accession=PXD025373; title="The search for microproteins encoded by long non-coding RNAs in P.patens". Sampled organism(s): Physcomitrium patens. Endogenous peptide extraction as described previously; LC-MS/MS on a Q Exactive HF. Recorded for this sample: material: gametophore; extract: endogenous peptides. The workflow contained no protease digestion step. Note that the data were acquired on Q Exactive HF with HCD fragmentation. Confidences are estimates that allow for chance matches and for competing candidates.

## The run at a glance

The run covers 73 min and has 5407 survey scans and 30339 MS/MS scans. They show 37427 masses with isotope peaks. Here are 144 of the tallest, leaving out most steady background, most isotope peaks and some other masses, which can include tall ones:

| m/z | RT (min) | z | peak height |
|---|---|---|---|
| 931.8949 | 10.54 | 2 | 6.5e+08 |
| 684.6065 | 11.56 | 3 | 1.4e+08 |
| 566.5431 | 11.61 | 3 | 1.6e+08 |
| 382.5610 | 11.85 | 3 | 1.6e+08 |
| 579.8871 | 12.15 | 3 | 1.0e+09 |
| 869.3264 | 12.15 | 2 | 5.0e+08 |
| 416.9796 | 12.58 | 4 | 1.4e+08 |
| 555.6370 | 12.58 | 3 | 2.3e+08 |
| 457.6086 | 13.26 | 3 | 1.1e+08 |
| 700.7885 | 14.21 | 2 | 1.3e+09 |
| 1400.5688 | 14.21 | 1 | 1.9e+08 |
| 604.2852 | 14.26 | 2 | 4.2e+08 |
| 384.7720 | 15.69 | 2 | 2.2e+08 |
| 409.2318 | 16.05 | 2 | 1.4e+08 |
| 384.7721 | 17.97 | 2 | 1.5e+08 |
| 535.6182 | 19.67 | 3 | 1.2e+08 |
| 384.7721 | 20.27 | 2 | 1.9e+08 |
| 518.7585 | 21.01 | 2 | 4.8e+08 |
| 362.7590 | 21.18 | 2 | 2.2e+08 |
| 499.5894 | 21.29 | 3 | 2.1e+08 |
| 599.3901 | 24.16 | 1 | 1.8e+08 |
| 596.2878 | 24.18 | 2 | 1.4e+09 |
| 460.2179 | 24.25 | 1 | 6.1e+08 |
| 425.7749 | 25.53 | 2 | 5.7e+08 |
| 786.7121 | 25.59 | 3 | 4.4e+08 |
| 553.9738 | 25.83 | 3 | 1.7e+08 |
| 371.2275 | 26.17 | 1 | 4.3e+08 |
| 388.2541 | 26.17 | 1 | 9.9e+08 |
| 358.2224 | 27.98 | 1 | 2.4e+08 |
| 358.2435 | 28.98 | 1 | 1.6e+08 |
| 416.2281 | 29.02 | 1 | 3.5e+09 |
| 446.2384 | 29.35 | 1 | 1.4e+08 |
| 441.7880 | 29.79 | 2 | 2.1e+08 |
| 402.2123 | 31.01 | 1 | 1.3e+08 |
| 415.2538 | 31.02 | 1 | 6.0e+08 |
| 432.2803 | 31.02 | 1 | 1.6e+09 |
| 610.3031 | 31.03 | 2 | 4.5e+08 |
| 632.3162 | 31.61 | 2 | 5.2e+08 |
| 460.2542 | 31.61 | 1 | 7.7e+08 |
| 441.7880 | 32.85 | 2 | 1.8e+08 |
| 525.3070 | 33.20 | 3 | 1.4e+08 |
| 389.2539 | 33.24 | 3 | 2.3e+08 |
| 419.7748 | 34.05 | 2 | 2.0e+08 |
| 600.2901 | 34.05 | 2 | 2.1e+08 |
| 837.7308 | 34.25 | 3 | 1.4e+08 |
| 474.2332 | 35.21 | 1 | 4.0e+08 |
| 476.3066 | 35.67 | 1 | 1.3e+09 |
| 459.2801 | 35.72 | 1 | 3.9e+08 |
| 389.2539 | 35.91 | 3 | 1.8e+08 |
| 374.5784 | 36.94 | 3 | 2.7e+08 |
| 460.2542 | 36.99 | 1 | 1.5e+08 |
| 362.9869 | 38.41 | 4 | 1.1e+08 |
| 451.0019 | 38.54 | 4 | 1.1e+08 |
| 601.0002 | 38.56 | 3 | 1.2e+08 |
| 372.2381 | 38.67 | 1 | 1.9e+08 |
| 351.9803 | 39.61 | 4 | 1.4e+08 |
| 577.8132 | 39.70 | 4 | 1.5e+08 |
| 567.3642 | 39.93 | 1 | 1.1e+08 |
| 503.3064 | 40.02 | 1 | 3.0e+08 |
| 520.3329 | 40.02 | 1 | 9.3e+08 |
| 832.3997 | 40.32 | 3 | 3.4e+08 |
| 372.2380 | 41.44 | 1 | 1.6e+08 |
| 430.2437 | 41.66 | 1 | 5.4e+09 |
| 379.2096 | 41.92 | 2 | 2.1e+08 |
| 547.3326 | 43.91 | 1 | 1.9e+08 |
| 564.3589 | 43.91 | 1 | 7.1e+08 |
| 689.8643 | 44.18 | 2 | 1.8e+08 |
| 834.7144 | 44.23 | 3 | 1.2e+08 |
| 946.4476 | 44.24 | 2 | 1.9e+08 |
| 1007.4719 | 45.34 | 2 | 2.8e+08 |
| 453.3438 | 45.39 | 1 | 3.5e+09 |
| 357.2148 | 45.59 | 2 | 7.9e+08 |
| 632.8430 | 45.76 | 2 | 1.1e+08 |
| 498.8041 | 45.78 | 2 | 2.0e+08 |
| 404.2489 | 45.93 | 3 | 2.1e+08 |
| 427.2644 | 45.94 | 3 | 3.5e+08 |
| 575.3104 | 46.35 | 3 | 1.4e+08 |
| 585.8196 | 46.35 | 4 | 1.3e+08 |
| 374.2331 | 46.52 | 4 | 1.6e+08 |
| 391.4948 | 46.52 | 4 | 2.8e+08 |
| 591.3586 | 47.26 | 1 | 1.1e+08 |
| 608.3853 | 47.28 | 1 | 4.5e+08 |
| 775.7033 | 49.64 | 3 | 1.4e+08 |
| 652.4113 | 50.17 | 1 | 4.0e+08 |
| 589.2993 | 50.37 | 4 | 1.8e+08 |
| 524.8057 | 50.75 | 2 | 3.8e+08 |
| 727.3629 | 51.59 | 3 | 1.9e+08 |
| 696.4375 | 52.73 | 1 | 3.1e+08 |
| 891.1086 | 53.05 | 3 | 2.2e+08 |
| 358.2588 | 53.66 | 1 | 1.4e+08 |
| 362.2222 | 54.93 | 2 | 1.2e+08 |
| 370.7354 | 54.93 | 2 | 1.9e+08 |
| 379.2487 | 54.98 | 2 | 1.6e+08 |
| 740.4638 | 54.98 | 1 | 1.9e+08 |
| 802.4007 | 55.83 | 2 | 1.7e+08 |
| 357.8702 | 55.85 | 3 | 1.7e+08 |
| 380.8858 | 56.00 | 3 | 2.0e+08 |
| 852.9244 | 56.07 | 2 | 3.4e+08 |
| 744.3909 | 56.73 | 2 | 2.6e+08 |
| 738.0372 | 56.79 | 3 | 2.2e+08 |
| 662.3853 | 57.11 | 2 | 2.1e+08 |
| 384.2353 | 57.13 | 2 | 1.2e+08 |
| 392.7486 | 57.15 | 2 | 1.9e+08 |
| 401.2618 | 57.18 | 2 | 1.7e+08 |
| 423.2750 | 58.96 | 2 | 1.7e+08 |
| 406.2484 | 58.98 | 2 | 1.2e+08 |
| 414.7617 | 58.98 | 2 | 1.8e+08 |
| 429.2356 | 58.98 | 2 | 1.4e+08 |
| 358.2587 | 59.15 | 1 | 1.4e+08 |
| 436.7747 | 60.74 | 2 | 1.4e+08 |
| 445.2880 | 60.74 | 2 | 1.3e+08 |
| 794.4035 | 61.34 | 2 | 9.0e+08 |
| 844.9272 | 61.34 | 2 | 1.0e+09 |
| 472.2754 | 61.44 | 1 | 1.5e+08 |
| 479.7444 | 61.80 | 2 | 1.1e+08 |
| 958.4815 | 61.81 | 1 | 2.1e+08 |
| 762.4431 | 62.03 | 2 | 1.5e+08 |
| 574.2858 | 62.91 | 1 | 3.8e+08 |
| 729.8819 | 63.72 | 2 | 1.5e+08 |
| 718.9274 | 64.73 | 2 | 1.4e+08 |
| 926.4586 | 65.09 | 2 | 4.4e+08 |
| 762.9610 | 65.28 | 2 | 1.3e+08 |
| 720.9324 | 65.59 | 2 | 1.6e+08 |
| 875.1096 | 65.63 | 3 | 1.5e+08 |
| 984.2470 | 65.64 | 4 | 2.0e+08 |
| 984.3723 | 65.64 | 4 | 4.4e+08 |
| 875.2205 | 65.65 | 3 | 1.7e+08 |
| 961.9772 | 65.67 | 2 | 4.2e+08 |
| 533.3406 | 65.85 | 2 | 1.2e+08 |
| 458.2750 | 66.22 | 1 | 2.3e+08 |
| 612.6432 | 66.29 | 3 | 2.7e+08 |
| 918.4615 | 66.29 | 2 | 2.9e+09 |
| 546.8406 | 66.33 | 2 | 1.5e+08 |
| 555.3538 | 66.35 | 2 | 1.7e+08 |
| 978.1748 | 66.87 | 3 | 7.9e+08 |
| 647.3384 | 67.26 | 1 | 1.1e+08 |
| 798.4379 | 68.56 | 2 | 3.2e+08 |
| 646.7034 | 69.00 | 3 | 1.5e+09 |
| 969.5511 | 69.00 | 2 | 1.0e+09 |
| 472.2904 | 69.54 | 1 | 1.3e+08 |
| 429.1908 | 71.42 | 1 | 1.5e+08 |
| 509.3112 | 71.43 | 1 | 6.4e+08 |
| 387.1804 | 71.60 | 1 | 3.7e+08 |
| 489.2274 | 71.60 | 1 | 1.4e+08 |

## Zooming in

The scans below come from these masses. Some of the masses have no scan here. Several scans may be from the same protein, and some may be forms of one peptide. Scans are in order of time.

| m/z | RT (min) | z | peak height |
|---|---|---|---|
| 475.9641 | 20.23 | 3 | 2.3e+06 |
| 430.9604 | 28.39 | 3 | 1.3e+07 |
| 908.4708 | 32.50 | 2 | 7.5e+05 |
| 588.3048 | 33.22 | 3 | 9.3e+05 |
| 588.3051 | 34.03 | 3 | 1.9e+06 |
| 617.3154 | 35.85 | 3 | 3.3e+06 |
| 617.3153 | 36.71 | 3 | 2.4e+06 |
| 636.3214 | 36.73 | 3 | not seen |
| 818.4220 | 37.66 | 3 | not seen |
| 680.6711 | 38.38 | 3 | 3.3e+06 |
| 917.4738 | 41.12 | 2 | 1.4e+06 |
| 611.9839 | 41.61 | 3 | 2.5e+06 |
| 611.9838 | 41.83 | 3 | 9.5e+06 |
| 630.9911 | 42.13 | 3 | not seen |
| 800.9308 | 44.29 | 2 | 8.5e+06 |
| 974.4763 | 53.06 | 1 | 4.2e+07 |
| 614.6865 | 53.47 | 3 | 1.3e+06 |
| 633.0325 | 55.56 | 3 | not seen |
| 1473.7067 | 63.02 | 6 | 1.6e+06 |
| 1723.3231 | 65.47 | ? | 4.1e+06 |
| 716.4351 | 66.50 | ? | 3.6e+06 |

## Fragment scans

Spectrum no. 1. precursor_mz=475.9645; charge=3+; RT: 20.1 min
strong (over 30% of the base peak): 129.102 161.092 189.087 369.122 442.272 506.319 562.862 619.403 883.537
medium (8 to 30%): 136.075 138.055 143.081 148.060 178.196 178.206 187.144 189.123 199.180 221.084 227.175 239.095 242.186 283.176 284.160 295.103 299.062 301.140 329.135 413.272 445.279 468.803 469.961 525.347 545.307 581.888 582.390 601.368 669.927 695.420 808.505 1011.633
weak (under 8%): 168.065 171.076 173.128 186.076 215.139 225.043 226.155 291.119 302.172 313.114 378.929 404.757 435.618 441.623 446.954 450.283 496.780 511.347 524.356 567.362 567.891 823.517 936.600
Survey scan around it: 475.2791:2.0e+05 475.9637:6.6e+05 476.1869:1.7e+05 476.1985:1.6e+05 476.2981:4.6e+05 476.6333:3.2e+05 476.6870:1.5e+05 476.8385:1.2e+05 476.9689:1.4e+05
Putative peptide: STIIKPGKGVKGALG, 99%
From: Uncharacterized protein (LOC112273588, A9TJ15)
Fragment annotation:
- 161.09: a2
- 171.08: b2-H2O
- 187.14: int(TI-CO)
- 189.09: b2
- 189.12: y2
- 199.18: int(II-CO)
- 215.14: int(TI)
- 226.16: int(KP)
- 227.18: int(II)
- 242.19: int(IK)
- 283.18: int(KPG)
- 284.16: b3-H2O
- 302.17: b3
- 413.27: y13^3
- 442.27: y10^2
- 445.28: y5
- 446.95: y14^3
- 469.96: precursor-H2O^3
- 506.32: y11^2
- 562.86: y12^2
- 567.36: int(PGKGVK)
- 601.37: y7
- 619.40: y13^2
- 669.93: y14^2
- 883.54: y10
- 1011.63: y11

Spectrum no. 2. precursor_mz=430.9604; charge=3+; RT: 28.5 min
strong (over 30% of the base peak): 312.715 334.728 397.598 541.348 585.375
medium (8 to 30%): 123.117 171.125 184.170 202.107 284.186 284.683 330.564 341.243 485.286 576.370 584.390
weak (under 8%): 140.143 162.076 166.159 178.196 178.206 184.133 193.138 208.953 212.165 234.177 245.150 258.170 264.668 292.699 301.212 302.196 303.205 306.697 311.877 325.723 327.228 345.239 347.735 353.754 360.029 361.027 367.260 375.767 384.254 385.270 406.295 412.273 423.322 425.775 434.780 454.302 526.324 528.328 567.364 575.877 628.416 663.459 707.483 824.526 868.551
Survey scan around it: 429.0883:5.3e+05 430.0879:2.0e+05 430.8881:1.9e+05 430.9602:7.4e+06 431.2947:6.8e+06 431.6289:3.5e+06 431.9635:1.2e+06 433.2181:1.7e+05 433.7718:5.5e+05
Putative peptide: unknown

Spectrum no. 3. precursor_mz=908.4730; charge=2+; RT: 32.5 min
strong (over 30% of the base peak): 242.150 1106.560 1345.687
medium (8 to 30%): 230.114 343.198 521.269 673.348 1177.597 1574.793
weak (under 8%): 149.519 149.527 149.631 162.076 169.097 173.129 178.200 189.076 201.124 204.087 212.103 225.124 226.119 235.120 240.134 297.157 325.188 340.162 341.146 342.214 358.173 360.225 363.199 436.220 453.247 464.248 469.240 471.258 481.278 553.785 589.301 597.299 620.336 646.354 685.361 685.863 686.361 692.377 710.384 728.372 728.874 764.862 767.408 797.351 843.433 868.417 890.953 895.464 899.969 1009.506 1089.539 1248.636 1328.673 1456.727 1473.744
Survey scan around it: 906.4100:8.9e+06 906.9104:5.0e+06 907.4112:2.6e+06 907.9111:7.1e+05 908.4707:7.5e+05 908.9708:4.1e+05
Putative peptide: IQTQPAAPNQFVGTTSR, 99%
From: Uncharacterized protein (LOC112283469, A9TPT4)
Fragment annotation:
- 169.10: int(PA)
- 212.10: int(PN)
- 225.12: b2-NH3
- 226.12: int(QP)
- 230.11: int(QT)
- 240.13: int(PAA)
- 242.15: b2
- 297.16: int(QPA)
- 325.19: b3-H2O
- 340.16: int(PNQ)
- 343.20: b3
- 358.17: int(QTQ)
- 363.20: y3
- 453.25: b4-H2O
- 464.25: y4
- 471.26: b4
- 521.27: y5
- 553.79: y10^2
- 589.30: y11^2
- 620.34: y6
- 673.35: y13^2
- 692.38: b7-H2O
- 710.38: b7
- 728.37: y14-H2O^2
- 728.87: y14-H2O^2 iso1
- 767.41: y7
- 895.46: y8
- 1009.51: y9
- 1089.54: y10-NH3
- 1106.56: y10
- 1177.60: y11
- 1248.64: y12
- 1345.69: y13
- 1456.73: y14-NH3
- 1473.74: y14
- 1574.79: y15

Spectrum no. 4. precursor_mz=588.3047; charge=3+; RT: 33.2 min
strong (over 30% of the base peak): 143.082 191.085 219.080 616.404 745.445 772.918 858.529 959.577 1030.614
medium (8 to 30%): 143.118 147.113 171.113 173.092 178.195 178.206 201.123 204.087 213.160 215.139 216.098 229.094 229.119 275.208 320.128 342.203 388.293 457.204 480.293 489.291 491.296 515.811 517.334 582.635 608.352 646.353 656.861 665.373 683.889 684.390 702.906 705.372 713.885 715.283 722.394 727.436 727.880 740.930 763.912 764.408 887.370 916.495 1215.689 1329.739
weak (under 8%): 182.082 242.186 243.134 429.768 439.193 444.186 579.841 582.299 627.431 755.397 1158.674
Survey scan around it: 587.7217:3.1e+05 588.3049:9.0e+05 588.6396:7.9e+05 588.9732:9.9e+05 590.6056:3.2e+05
Putative peptide: SMTNNGQATIEVELKK, 50%; alternatively SMTNNGQATLEVELKK, 50%
The sequence fits with Ile and with Leu.
From: Bryoporin (PHYPADRAFT_61094, Q5UCA8)
Fragment annotation (first sequence):
- 147.11: y1
- 173.09: int(AT)
- 191.09: a2
- 201.12: int(EV-CO)
- 215.14: int(TI)
- 216.10: int(TN)
- 219.08: b2
- 229.09: int(NN)
- 229.12: int(EV)
- 242.19: int(LK)
- 243.13: int(IE)
- 275.21: y2
- 320.13: b3
- 342.20: int(IEV)
- 388.29: y3
- 429.77: y7^2
- 480.29: y8^2
- 515.81: y9^2
- 517.33: y4
- 579.84: y10^2
- 582.30: precursor-H2O^3
- 582.64: precursor-NH3^3
- 608.35: y11^2
- 616.40: y5
- 656.86: y12-NH3^2
- 665.37: y12^2
- 713.89: y13-NH3^2
- 715.28: b7-H2O
- 722.39: y13^2
- 727.44: y6-H2O
- 745.45: y6
- 763.91: y14-H2O^2
- 764.41: y14-NH3^2
- 772.92: y14^2
- 858.53: y7
- 887.37: b9-H2O
- 959.58: y8
- 1030.61: y9
- 1158.67: y10
- 1215.69: y11
- 1329.74: y12

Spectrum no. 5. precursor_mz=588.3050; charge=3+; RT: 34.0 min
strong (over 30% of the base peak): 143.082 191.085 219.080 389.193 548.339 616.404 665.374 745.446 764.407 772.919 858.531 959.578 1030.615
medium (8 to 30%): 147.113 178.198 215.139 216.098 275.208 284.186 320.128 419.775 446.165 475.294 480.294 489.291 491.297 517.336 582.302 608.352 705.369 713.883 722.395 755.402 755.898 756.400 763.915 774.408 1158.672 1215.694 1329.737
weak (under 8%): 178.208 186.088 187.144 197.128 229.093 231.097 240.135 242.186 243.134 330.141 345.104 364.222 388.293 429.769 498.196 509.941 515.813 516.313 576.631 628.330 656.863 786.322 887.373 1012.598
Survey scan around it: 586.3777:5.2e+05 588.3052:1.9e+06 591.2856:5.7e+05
Putative peptide: SMTNNGQATIEVELKK, 50%; alternatively SMTNNGQATLEVELKK, 50%
The sequence fits with Ile and with Leu.
From: Bryoporin (PHYPADRAFT_61094, Q5UCA8)
Fragment annotation (first sequence):
- 147.11: y1
- 186.09: int(GQ)
- 187.14: int(TI-CO)
- 191.09: a2
- 197.13: int(TI-H2O)
- 215.14: int(TI)
- 216.10: int(TN)
- 219.08: b2
- 229.09: int(NN)
- 242.19: int(LK)
- 243.13: int(IE)
- 275.21: y2
- 320.13: b3
- 330.14: int(TNN)
- 364.22: y6-H2O^2
- 388.29: y3
- 429.77: y7^2
- 480.29: y8^2
- 515.81: y9^2
- 516.31: y9^2 iso1
- 517.34: y4
- 582.30: precursor-H2O^3
- 608.35: y11^2
- 616.40: y5
- 656.86: y12-NH3^2
- 665.37: y12^2
- 713.88: y13-NH3^2
- 722.40: y13^2
- 745.45: y6
- 763.92: y14-H2O^2
- 764.41: y14-NH3^2
- 772.92: y14^2
- 786.32: b8-H2O
- 858.53: y7
- 887.37: b9-H2O
- 959.58: y8
- 1012.60: y9-H2O
- 1030.62: y9
- 1158.67: y10
- 1215.69: y11
- 1329.74: y12

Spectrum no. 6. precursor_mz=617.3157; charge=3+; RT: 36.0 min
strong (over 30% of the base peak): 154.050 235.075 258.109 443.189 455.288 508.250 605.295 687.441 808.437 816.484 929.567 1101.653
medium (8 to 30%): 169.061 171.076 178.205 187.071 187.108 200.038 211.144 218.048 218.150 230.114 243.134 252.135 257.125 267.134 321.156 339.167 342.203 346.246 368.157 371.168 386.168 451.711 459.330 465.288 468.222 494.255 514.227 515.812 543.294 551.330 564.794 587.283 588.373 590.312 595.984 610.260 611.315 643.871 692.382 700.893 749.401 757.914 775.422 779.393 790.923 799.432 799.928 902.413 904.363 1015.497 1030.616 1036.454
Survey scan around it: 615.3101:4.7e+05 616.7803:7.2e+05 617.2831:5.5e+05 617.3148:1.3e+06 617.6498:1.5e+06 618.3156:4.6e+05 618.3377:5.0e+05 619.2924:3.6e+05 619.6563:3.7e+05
Putative peptide: SM[+15.9949]TNNGQATIEVELKKA, 50%; alternatively SM[+15.9949]TNNGQATLEVELKKA, 50%
The sequence fits with Ile and with Leu.
From: Bryoporin (PHYPADRAFT_61094, Q5UCA8)
Fragment annotation (first sequence):
- 171.08: b2-CH4SO
- 218.15: y2
- 235.08: b2
- 243.13: int(IE)
- 257.13: int(GQA)
- 342.20: int(IEV)
- 346.25: y3
- 371.17: int(NGQA)
- 386.17: b4-CH4SO
- 459.33: y4
- 465.29: y8^2
- 515.81: y9^2
- 551.33: y10^2
- 588.37: y5
- 595.98: precursor-CH4SO^3
- 611.32: precursor-H2O^3
- 643.87: y12^2
- 687.44: y6
- 692.38: y13-NH3^2
- 700.89: y13^2
- 749.40: y14-NH3^2
- 757.91: y14^2
- 799.43: y15-H2O^2
- 799.93: y15-NH3^2
- 808.44: y15^2
- 816.48: y7
- 929.57: y8
- 1030.62: y9
- 1101.65: y10

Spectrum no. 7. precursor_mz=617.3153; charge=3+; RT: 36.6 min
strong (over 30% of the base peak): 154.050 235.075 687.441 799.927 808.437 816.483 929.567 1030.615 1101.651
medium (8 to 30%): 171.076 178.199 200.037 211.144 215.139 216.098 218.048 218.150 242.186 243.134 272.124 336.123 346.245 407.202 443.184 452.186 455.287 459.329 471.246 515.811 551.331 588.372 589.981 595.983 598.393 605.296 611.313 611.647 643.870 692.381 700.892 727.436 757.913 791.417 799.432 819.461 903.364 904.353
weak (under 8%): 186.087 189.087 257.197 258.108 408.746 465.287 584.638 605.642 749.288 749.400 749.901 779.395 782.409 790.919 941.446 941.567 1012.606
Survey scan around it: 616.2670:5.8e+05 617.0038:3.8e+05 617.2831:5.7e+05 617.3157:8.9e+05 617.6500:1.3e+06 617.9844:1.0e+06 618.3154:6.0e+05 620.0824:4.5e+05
Putative peptide: SM[+15.9949]TNNGQATIEVELKKA, 50%; alternatively SM[+15.9949]TNNGQATLEVELKKA, 50%
The sequence fits with Ile and with Leu.
From: Bryoporin (PHYPADRAFT_61094, Q5UCA8)
Fragment annotation (first sequence):
- 171.08: b2-CH4SO
- 186.09: int(GQ)
- 215.14: int(TI)
- 216.10: int(TN)
- 218.15: y2
- 235.08: b2
- 242.19: int(LK)
- 243.13: int(IE)
- 257.20: int(KK)
- 272.12: b3-CH4SO
- 336.12: b3
- 346.25: y3
- 408.75: y7^2
- 459.33: y4
- 465.29: y8^2
- 471.25: int(IEVE)
- 515.81: y9^2
- 551.33: y10^2
- 588.37: y5
- 595.98: precursor-CH4SO^3
- 611.31: precursor-H2O^3
- 611.65: precursor-NH3^3
- 643.87: y12^2
- 687.44: y6
- 692.38: y13-NH3^2
- 700.89: y13^2
- 749.29: b7
- 749.40: y14-NH3^2
- 749.90: y14-NH3^2 iso1
- 757.91: y14^2
- 799.43: y15-H2O^2
- 799.93: y15-NH3^2
- 808.44: y15^2
- 816.48: y7
- 903.36: b9-H2O
- 904.35: b9-NH3
- 929.57: y8
- 1012.61: y9-H2O
- 1030.62: y9
- 1101.65: y10

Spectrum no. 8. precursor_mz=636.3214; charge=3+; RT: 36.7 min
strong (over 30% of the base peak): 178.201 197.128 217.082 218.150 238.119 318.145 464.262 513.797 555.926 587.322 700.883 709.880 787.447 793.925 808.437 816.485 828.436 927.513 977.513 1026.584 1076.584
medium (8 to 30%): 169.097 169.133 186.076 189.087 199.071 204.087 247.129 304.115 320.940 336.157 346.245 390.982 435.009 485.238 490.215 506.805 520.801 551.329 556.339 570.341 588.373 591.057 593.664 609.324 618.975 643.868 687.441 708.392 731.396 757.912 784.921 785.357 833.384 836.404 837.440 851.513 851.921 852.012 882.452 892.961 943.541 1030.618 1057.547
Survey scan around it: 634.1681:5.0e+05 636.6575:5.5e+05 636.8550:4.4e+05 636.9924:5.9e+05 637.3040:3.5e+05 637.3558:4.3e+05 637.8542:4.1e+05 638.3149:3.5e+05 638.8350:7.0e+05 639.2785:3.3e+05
Putative peptide: GSM[+15.9949]TNNGQATIEVELKKA, 50%; alternatively GSM[+15.9949]TNNGQATLEVELKKA, 50%
The sequence fits with Ile and with Leu.
From: Bryoporin (PHYPADRAFT_61094, Q5UCA8)
Fragment annotation (first sequence):
- 218.15: y2
- 346.25: y3
- 506.81: y9-H2O^2
- 551.33: y10^2
- 588.37: y5
- 643.87: y12^2
- 687.44: y6
- 757.91: y14^2
- 808.44: y15^2
- 816.49: y7
- 836.40: b16-H2O^2
- 1030.62: y9

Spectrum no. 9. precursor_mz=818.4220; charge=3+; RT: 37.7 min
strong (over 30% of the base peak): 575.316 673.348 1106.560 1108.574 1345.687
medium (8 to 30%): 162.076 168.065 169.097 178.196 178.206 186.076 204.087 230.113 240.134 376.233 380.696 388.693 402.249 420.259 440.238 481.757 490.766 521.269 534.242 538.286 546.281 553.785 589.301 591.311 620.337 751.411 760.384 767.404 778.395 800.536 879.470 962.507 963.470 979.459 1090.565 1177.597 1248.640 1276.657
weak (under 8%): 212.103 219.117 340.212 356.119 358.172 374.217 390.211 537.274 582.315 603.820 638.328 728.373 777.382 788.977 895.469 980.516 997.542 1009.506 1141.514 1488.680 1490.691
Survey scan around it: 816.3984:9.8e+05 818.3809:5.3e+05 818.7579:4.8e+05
Against scan 3, this peptide measures about 637.31 Da heavier. Shared peaks include that scan's y9, y10, y10^2, y11, y11^2, y12, y13 and y13^2. Shifted by that mass: that scan's b2 to 879.47 (b8 here), b3 to 980.52 (b9 here), b4 to 1108.57 (b10 here).
Putative peptide: SVLHSNIQTQPAAPNQFVGTTSR, 99%
From: Uncharacterized protein (LOC112283469, A9TPT4)
Fragment annotation:
- 169.10: b2-H2O
- 212.10: int(PN)
- 230.11: int(QT)
- 240.13: int(PAA)
- 358.17: int(QTQ)
- 440.24: b8^2
- 481.76: b9-H2O^2
- 490.77: b9^2
- 521.27: y5
- 546.28: b10-NH3^2
- 553.79: y10^2
- 589.30: y11^2
- 620.34: y6
- 638.33: b6
- 673.35: y13^2
- 728.37: y14-H2O^2
- 751.41: b7
- 767.40: y7
- 879.47: b8
- 895.47: y8
- 962.51: b9-H2O
- 980.52: b9
- 1009.51: y9
- 1090.57: b10-H2O
- 1106.56: y10
- 1108.57: b10
- 1177.60: y11
- 1248.64: y12
- 1276.66: b12
- 1345.69: y13

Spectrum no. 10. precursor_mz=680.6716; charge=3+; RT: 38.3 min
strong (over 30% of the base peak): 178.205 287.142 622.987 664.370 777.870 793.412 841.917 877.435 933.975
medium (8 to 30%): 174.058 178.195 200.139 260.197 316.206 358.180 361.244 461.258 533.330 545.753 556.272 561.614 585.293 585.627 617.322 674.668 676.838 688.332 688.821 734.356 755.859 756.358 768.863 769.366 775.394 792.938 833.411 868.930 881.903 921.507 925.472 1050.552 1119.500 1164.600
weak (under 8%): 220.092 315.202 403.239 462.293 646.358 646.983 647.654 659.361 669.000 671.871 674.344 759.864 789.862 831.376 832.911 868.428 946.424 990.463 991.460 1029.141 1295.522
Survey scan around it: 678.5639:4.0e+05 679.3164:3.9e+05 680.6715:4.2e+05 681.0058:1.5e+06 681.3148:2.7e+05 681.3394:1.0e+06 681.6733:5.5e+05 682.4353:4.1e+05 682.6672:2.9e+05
Putative peptide: [+42.0106]-MLAKSDSTNEKEMATTLK, 99%
From: TOG domain-containing protein (LOC112288785, A0A2K1JW77)
Fragment annotation:
- 174.06: b1
- 200.14: int(AK)
- 260.20: y2
- 287.14: b2
- 358.18: b3
- 361.24: y3
- 461.26: y8^2
- 462.29: y4
- 533.33: y5
- 561.61: y15^3
- 585.29: y16^3
- 585.63: y16^3 iso1
- 622.99: y17^3
- 646.36: y6-H2O
- 664.37: y6
- 674.67: precursor-H2O^3
- 676.84: y12^2
- 688.33: b6
- 688.82: b12^2
- 734.36: y13^2
- 768.86: y14-H2O^2
- 769.37: y14-H2O^2 iso1
- 777.87: y14^2
- 789.86: b14^2
- 793.41: y7
- 831.38: b15-H2O^2
- 832.91: y15-H2O^2
- 833.41: y15-NH3^2
- 841.92: y15^2
- 868.43: y16-H2O^2
- 868.93: y16-NH3^2
- 877.44: y16^2
- 881.90: b16-H2O^2
- 921.51: y8
- 925.47: y17-NH3^2
- 933.98: y17^2
- 990.46: b9
- 991.46: b9 iso1
- 1050.55: y9
- 1119.50: b10
- 1164.60: y10

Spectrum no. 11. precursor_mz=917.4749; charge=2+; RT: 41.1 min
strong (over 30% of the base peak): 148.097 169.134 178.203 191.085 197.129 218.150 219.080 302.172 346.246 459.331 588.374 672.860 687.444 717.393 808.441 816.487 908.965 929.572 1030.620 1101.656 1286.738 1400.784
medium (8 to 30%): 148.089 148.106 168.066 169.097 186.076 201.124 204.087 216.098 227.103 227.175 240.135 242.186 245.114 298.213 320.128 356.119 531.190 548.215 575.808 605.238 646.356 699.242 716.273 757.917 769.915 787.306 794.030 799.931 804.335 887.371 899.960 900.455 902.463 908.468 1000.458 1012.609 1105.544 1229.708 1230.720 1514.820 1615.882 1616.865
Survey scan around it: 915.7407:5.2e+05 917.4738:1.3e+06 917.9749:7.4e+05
Putative peptide: SMTNNGQATIEVELKKA, 50%; alternatively SMTNNGQATLEVELKKA, 50%
The sequence fits with Ile and with Leu.
From: Bryoporin (PHYPADRAFT_61094, Q5UCA8)
Fragment annotation (first sequence):
- 191.09: a2
- 201.12: y2-NH3
- 216.10: int(TN)
- 218.15: y2
- 219.08: b2
- 242.19: int(LK)
- 320.13: b3
- 346.25: y3
- 459.33: y4
- 531.19: b5-NH3
- 548.22: b5
- 588.37: y5
- 605.24: b6
- 687.44: y6
- 716.27: b7-NH3
- 757.92: y14^2
- 787.31: b8-NH3
- 799.93: y15-NH3^2
- 804.34: b8
- 808.44: y15^2
- 816.49: y7
- 887.37: b9-H2O
- 908.47: precursor-H2O^2
- 908.97: precursor-NH3^2
- 929.57: y8
- 1000.46: b10-H2O
- 1012.61: y9-H2O
- 1030.62: y9
- 1101.66: y10
- 1229.71: y11
- 1230.72: y11 iso1
- 1286.74: y12
- 1400.78: y13
- 1514.82: y14
- 1615.88: y15

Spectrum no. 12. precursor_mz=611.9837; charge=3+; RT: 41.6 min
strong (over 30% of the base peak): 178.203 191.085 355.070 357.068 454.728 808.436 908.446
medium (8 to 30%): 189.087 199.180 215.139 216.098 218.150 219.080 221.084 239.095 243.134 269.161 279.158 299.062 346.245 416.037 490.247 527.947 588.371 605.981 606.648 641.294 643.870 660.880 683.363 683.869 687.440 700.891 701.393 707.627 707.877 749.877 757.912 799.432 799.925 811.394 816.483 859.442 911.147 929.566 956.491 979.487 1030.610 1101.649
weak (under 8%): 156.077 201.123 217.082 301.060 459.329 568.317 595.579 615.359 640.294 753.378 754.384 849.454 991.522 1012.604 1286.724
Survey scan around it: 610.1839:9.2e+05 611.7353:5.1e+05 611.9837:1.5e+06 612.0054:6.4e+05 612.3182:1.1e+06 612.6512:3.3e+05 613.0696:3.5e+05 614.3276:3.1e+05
Putative peptide: SMTNNGQATIEVELKKA, 50%; alternatively SMTNNGQATLEVELKKA, 50%
The sequence fits with Ile and with Leu.
From: Bryoporin (PHYPADRAFT_61094, Q5UCA8)
Fragment annotation (first sequence):
- 191.09: a2
- 201.12: y2-NH3
- 218.15: y2
- 219.08: b2
- 346.25: y3
- 459.33: y4
- 588.37: y5
- 605.98: precursor-H2O^3
- 615.36: y11^2
- 643.87: y12^2
- 687.44: y6
- 700.89: y13^2
- 701.39: y13^2 iso1
- 757.91: y14^2
- 799.43: y15-H2O^2
- 799.93: y15-NH3^2
- 808.44: y15^2
- 816.48: y7
- 929.57: y8
- 1012.60: y9-H2O
- 1030.61: y9
- 1101.65: y10
- 1286.72: y12

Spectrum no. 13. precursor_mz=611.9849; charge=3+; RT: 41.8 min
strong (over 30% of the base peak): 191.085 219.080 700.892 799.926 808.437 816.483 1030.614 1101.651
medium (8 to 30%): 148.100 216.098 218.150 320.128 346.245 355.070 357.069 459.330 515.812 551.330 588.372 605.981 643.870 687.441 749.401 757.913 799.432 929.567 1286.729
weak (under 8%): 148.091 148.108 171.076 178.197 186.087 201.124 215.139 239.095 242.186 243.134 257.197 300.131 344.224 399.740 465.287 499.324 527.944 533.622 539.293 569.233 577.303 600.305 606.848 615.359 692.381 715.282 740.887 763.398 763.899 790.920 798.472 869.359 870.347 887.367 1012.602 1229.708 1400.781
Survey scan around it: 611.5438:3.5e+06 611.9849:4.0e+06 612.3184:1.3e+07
Putative peptide: SMTNNGQATIEVELKKA, 50%; alternatively SMTNNGQATLEVELKKA, 50%
The sequence fits with Ile and with Leu.
From: Bryoporin (PHYPADRAFT_61094, Q5UCA8)
Fragment annotation (first sequence):
- 186.09: int(GQ)
- 191.09: a2
- 201.12: y2-NH3
- 215.14: int(TI)
- 216.10: int(TN)
- 218.15: y2
- 219.08: b2
- 242.19: int(LK)
- 243.13: int(IE)
- 257.20: int(KK)
- 300.13: int(NGQ)
- 320.13: b3
- 344.22: y6^2
- 346.25: y3
- 399.74: y7-H2O^2
- 459.33: y4
- 465.29: y8^2
- 499.32: int(ELKK)
- 515.81: y9^2
- 539.29: y15^3
- 551.33: y10^2
- 588.37: y5
- 605.98: precursor-H2O^3
- 606.85: y11-NH3^2
- 615.36: y11^2
- 643.87: y12^2
- 687.44: y6
- 692.38: y13-NH3^2
- 700.89: y13^2
- 715.28: b7-H2O
- 749.40: y14-NH3^2
- 757.91: y14^2
- 798.47: y7-H2O
- 799.43: y15-H2O^2
- 799.93: y15-NH3^2
- 808.44: y15^2
- 816.48: y7
- 887.37: b9-H2O
- 929.57: y8
- 1012.60: y9-H2O
- 1030.61: y9
- 1101.65: y10
- 1229.71: y11
- 1286.73: y12
- 1400.78: y13

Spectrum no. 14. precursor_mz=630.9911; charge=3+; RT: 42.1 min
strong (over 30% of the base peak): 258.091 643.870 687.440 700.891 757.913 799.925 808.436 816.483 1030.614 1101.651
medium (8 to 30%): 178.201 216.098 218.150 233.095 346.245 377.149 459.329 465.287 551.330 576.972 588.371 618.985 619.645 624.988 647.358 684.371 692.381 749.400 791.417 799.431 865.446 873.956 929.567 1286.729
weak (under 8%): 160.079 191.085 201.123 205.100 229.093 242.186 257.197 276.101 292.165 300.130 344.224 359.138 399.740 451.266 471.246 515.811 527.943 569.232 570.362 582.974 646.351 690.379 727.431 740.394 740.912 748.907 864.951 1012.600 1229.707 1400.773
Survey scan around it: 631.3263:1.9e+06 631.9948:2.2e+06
Putative peptide: GSMTNNGQATIEVELKKA, 50%; alternatively GSMTNNGQATLEVELKKA, 50%
The sequence fits with Ile and with Leu.
From: Bryoporin (PHYPADRAFT_61094, Q5UCA8)
Fragment annotation (first sequence):
- 201.12: y2-NH3
- 205.10: int(MT-CO)
- 216.10: int(TN)
- 218.15: y2
- 229.09: int(NN)
- 233.10: int(MT)
- 242.19: int(LK)
- 257.20: int(KK)
- 258.09: b3-H2O
- 276.10: b3
- 300.13: int(NGQ)
- 344.22: y6^2
- 346.25: y3
- 359.14: b4-H2O
- 377.15: b4
- 399.74: y7-H2O^2
- 459.33: y4
- 465.29: y8^2
- 471.25: int(IEVE)
- 515.81: y9^2
- 551.33: y10^2
- 570.36: y5-H2O
- 582.97: y16^3
- 588.37: y5
- 624.99: precursor-H2O^3
- 643.87: y12^2
- 687.44: y6
- 692.38: y13-NH3^2
- 700.89: y13^2
- 748.91: y14-H2O^2
- 749.40: y14-NH3^2
- 757.91: y14^2
- 799.43: y15-H2O^2
- 799.93: y15-NH3^2
- 808.44: y15^2
- 816.48: y7
- 864.95: y16-H2O^2
- 865.45: y16-NH3^2
- 873.96: y16^2
- 929.57: y8
- 1012.60: y9-H2O
- 1030.61: y9
- 1101.65: y10
- 1229.71: y11
- 1286.73: y12
- 1400.77: y13

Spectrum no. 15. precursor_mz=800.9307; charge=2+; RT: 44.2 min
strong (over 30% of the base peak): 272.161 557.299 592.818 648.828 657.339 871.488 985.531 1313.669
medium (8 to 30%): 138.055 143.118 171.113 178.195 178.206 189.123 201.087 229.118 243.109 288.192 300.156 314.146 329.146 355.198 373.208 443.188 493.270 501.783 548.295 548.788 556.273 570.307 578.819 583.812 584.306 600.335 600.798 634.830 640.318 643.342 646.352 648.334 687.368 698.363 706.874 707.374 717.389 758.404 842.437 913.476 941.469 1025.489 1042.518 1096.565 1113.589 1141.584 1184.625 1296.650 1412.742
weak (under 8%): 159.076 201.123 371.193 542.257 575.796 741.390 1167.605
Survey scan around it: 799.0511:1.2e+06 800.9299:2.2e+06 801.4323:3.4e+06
Putative peptide: TGITGKEALNQAEVAV, 99%
From: NAD(P)-binding domain-containing protein (LOC112278073, A9RF95)
Fragment annotation:
- 159.08: b2
- 171.11: y2-H2O
- 189.12: y2
- 201.09: int(EA)
- 201.12: int(EV-CO)
- 229.12: int(EV)
- 243.11: int(NQ)
- 272.16: b3
- 288.19: y3
- 300.16: int(AEV)
- 314.15: int(NQA)
- 329.15: int(QAE)
- 355.20: b4-H2O
- 371.19: b8-NH3^2
- 373.21: b4
- 443.19: int(NQAE)
- 493.27: b10^2
- 548.30: b11-H2O^2
- 548.79: b11-NH3^2
- 557.30: b11^2
- 583.81: b12-H2O^2
- 584.31: b12-NH3^2
- 592.82: b12^2
- 648.33: b13-H2O^2
- 648.83: b13-NH3^2
- 657.34: b13^2
- 687.37: b7
- 698.36: b14-NH3^2
- 706.87: b14^2
- 707.37: b14^2 iso1
- 758.40: b8
- 871.49: b9
- 985.53: b10
- 1096.57: b11-NH3
- 1113.59: b11
- 1167.61: b12-NH3
- 1184.63: b12
- 1296.65: b13-NH3
- 1313.67: b13
- 1412.74: b14

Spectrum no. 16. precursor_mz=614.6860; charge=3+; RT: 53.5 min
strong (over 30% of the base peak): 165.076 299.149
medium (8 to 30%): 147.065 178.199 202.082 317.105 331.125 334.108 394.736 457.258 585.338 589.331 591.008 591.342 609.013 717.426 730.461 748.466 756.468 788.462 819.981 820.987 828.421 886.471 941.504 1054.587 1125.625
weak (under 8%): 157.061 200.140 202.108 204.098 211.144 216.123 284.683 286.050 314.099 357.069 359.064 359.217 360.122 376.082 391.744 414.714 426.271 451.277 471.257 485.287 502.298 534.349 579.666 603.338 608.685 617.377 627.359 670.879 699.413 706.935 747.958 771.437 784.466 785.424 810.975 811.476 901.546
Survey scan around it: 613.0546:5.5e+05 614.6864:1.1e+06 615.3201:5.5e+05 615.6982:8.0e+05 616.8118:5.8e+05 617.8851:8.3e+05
Putative peptide: SNEVIRELIAKSVKANA, 99%
From: Uncharacterized protein (PHYPA_007773, A0A2K1KJZ4)
Fragment annotation:
- 200.14: int(AK)
- 202.08: b2
- 204.10: y2
- 314.10: b3-NH3
- 331.13: b3
- 359.22: y7^2
- 394.74: y8^2
- 414.71: b7^2
- 451.28: y9^2
- 471.26: b8^2
- 502.30: y5
- 589.33: y6
- 608.69: precursor-H2O^3
- 609.01: precursor-NH3^3
- 627.36: b11^2
- 670.88: b12^2
- 699.41: y7-H2O
- 706.94: y13^2
- 717.43: y7
- 747.96: y14-NH3^2
- 748.47: y14-NH3^2 iso1
- 756.47: y14^2
- 771.44: y8-NH3
- 784.47: b14^2
- 788.46: y8
- 810.98: b15-H2O^2
- 811.48: b15-H2O^2 iso1
- 819.98: b15^2
- 820.99: y15^2
- 828.42: b7
- 901.55: y9
- 941.50: b8
- 1054.59: b9
- 1125.63: b10

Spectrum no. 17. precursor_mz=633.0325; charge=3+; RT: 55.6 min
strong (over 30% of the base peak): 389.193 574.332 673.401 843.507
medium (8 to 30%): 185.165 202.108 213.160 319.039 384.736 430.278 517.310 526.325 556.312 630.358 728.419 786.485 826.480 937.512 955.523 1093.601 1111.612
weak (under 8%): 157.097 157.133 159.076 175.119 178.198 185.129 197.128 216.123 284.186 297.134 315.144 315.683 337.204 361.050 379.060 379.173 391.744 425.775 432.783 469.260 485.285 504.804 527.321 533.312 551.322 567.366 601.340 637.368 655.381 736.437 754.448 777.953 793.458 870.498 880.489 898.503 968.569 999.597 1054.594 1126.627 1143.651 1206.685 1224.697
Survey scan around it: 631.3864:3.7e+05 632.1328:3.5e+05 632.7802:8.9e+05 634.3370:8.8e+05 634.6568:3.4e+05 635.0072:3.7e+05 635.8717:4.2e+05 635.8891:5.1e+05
Putative peptide: LVGTGVGAVGSGVGLVGSGVVR, 99%
From: Uncharacterized protein (LOC112285716, A0A2K1K6V5)
Fragment annotation:
- 157.10: int(VG)
- 159.08: int(GT)
- 175.12: y1
- 185.17: a2
- 213.16: b2
- 337.20: y7^2
- 384.74: y8-H2O^2
- 430.28: y4
- 517.31: y5
- 527.32: b6
- 574.33: y6
- 637.37: b8-H2O
- 655.38: b8
- 673.40: y7
- 736.44: b9-H2O
- 754.45: b9
- 786.49: y8
- 793.46: b10-H2O
- 826.48: y9-NH3
- 843.51: y9
- 880.49: b11-H2O
- 898.50: b11
- 937.51: b12-H2O
- 955.52: b12
- 999.60: y11
- 1054.59: b13
- 1093.60: b14-H2O
- 1111.61: b14
- 1126.63: y13-NH3
- 1143.65: y13
- 1206.69: b15-H2O
- 1224.70: b15

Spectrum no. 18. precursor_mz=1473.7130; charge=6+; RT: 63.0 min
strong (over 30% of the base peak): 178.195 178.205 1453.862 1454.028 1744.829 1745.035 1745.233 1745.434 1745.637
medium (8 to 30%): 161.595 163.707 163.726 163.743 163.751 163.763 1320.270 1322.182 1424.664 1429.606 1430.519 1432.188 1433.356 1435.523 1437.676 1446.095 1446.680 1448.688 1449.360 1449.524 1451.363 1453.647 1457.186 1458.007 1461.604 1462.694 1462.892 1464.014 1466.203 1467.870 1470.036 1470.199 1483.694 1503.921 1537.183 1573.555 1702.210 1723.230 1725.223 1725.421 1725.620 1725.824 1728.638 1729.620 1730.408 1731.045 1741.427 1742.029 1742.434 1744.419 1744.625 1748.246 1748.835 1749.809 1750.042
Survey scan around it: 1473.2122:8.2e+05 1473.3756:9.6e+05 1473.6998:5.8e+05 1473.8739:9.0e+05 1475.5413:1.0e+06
Putative peptide: unknown

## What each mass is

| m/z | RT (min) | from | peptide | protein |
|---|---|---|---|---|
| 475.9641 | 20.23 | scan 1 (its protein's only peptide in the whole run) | STIIKPGKGVKGALG | Uncharacterized protein (A9TJ15) (rests on one peptide) |
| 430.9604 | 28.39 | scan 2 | no label | - |
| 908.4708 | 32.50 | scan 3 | IQTQPAAPNQFVGTTSR | Uncharacterized protein (A9TPT4) |
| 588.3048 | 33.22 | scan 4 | SMTNNGQATIEVELKK (I or L uncertain) | PHYPADRAFT_61094 |
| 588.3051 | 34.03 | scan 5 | SMTNNGQATIEVELKK (I or L uncertain) | PHYPADRAFT_61094 |
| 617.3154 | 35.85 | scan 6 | SM[+15.9949]TNNGQATIEVELKKA (I or L uncertain) | PHYPADRAFT_61094 |
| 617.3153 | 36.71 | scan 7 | SM[+15.9949]TNNGQATIEVELKKA (I or L uncertain) | PHYPADRAFT_61094 |
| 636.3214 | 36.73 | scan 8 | GSM[+15.9949]TNNGQATIEVELKKA (I or L uncertain) | PHYPADRAFT_61094 |
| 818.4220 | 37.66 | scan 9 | SVLHSNIQTQPAAPNQFVGTTSR | Uncharacterized protein (A9TPT4) |
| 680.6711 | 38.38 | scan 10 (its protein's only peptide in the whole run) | [+42.0106]-MLAKSDSTNEKEMATTLK | TOG domain-containing protein (A0A2K1JW77) (rests on one peptide) |
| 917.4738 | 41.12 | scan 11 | SMTNNGQATIEVELKKA (I or L uncertain) | PHYPADRAFT_61094 |
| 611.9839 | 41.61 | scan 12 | SMTNNGQATIEVELKKA (I or L uncertain) | PHYPADRAFT_61094 |
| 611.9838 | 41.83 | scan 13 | SMTNNGQATIEVELKKA (I or L uncertain) | PHYPADRAFT_61094 |
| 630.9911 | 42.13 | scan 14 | GSMTNNGQATIEVELKKA (I or L uncertain) | PHYPADRAFT_61094 |
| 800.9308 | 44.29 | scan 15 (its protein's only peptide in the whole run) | TGITGKEALNQAEVAV | NAD(P)-binding domain-containing protein (A9RF95) (rests on one peptide) |
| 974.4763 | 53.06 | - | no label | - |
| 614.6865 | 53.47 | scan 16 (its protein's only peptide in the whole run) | SNEVIRELIAKSVKANA | Uncharacterized protein (A0A2K1KJZ4) (rests on one peptide) |
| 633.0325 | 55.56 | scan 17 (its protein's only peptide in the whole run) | LVGTGVGAVGSGVGLVGSGVVR | Uncharacterized protein (A0A2K1K6V5) (rests on one peptide) |
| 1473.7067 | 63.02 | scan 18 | no label | - |
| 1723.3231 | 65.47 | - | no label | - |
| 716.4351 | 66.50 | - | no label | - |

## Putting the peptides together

- Scans 3 and 9: 2 peptides of Uncharacterized protein (LOC112283469, A9TPT4). These scans cover residues 1390-1412 of its 1412 residues.
- Scans 4, 5, 6, 7, 8, 11, 12, 13 and 14: 3 peptides of Bryoporin (PHYPADRAFT_61094, Q5UCA8). These scans cover residues 161-178 of its 178 residues.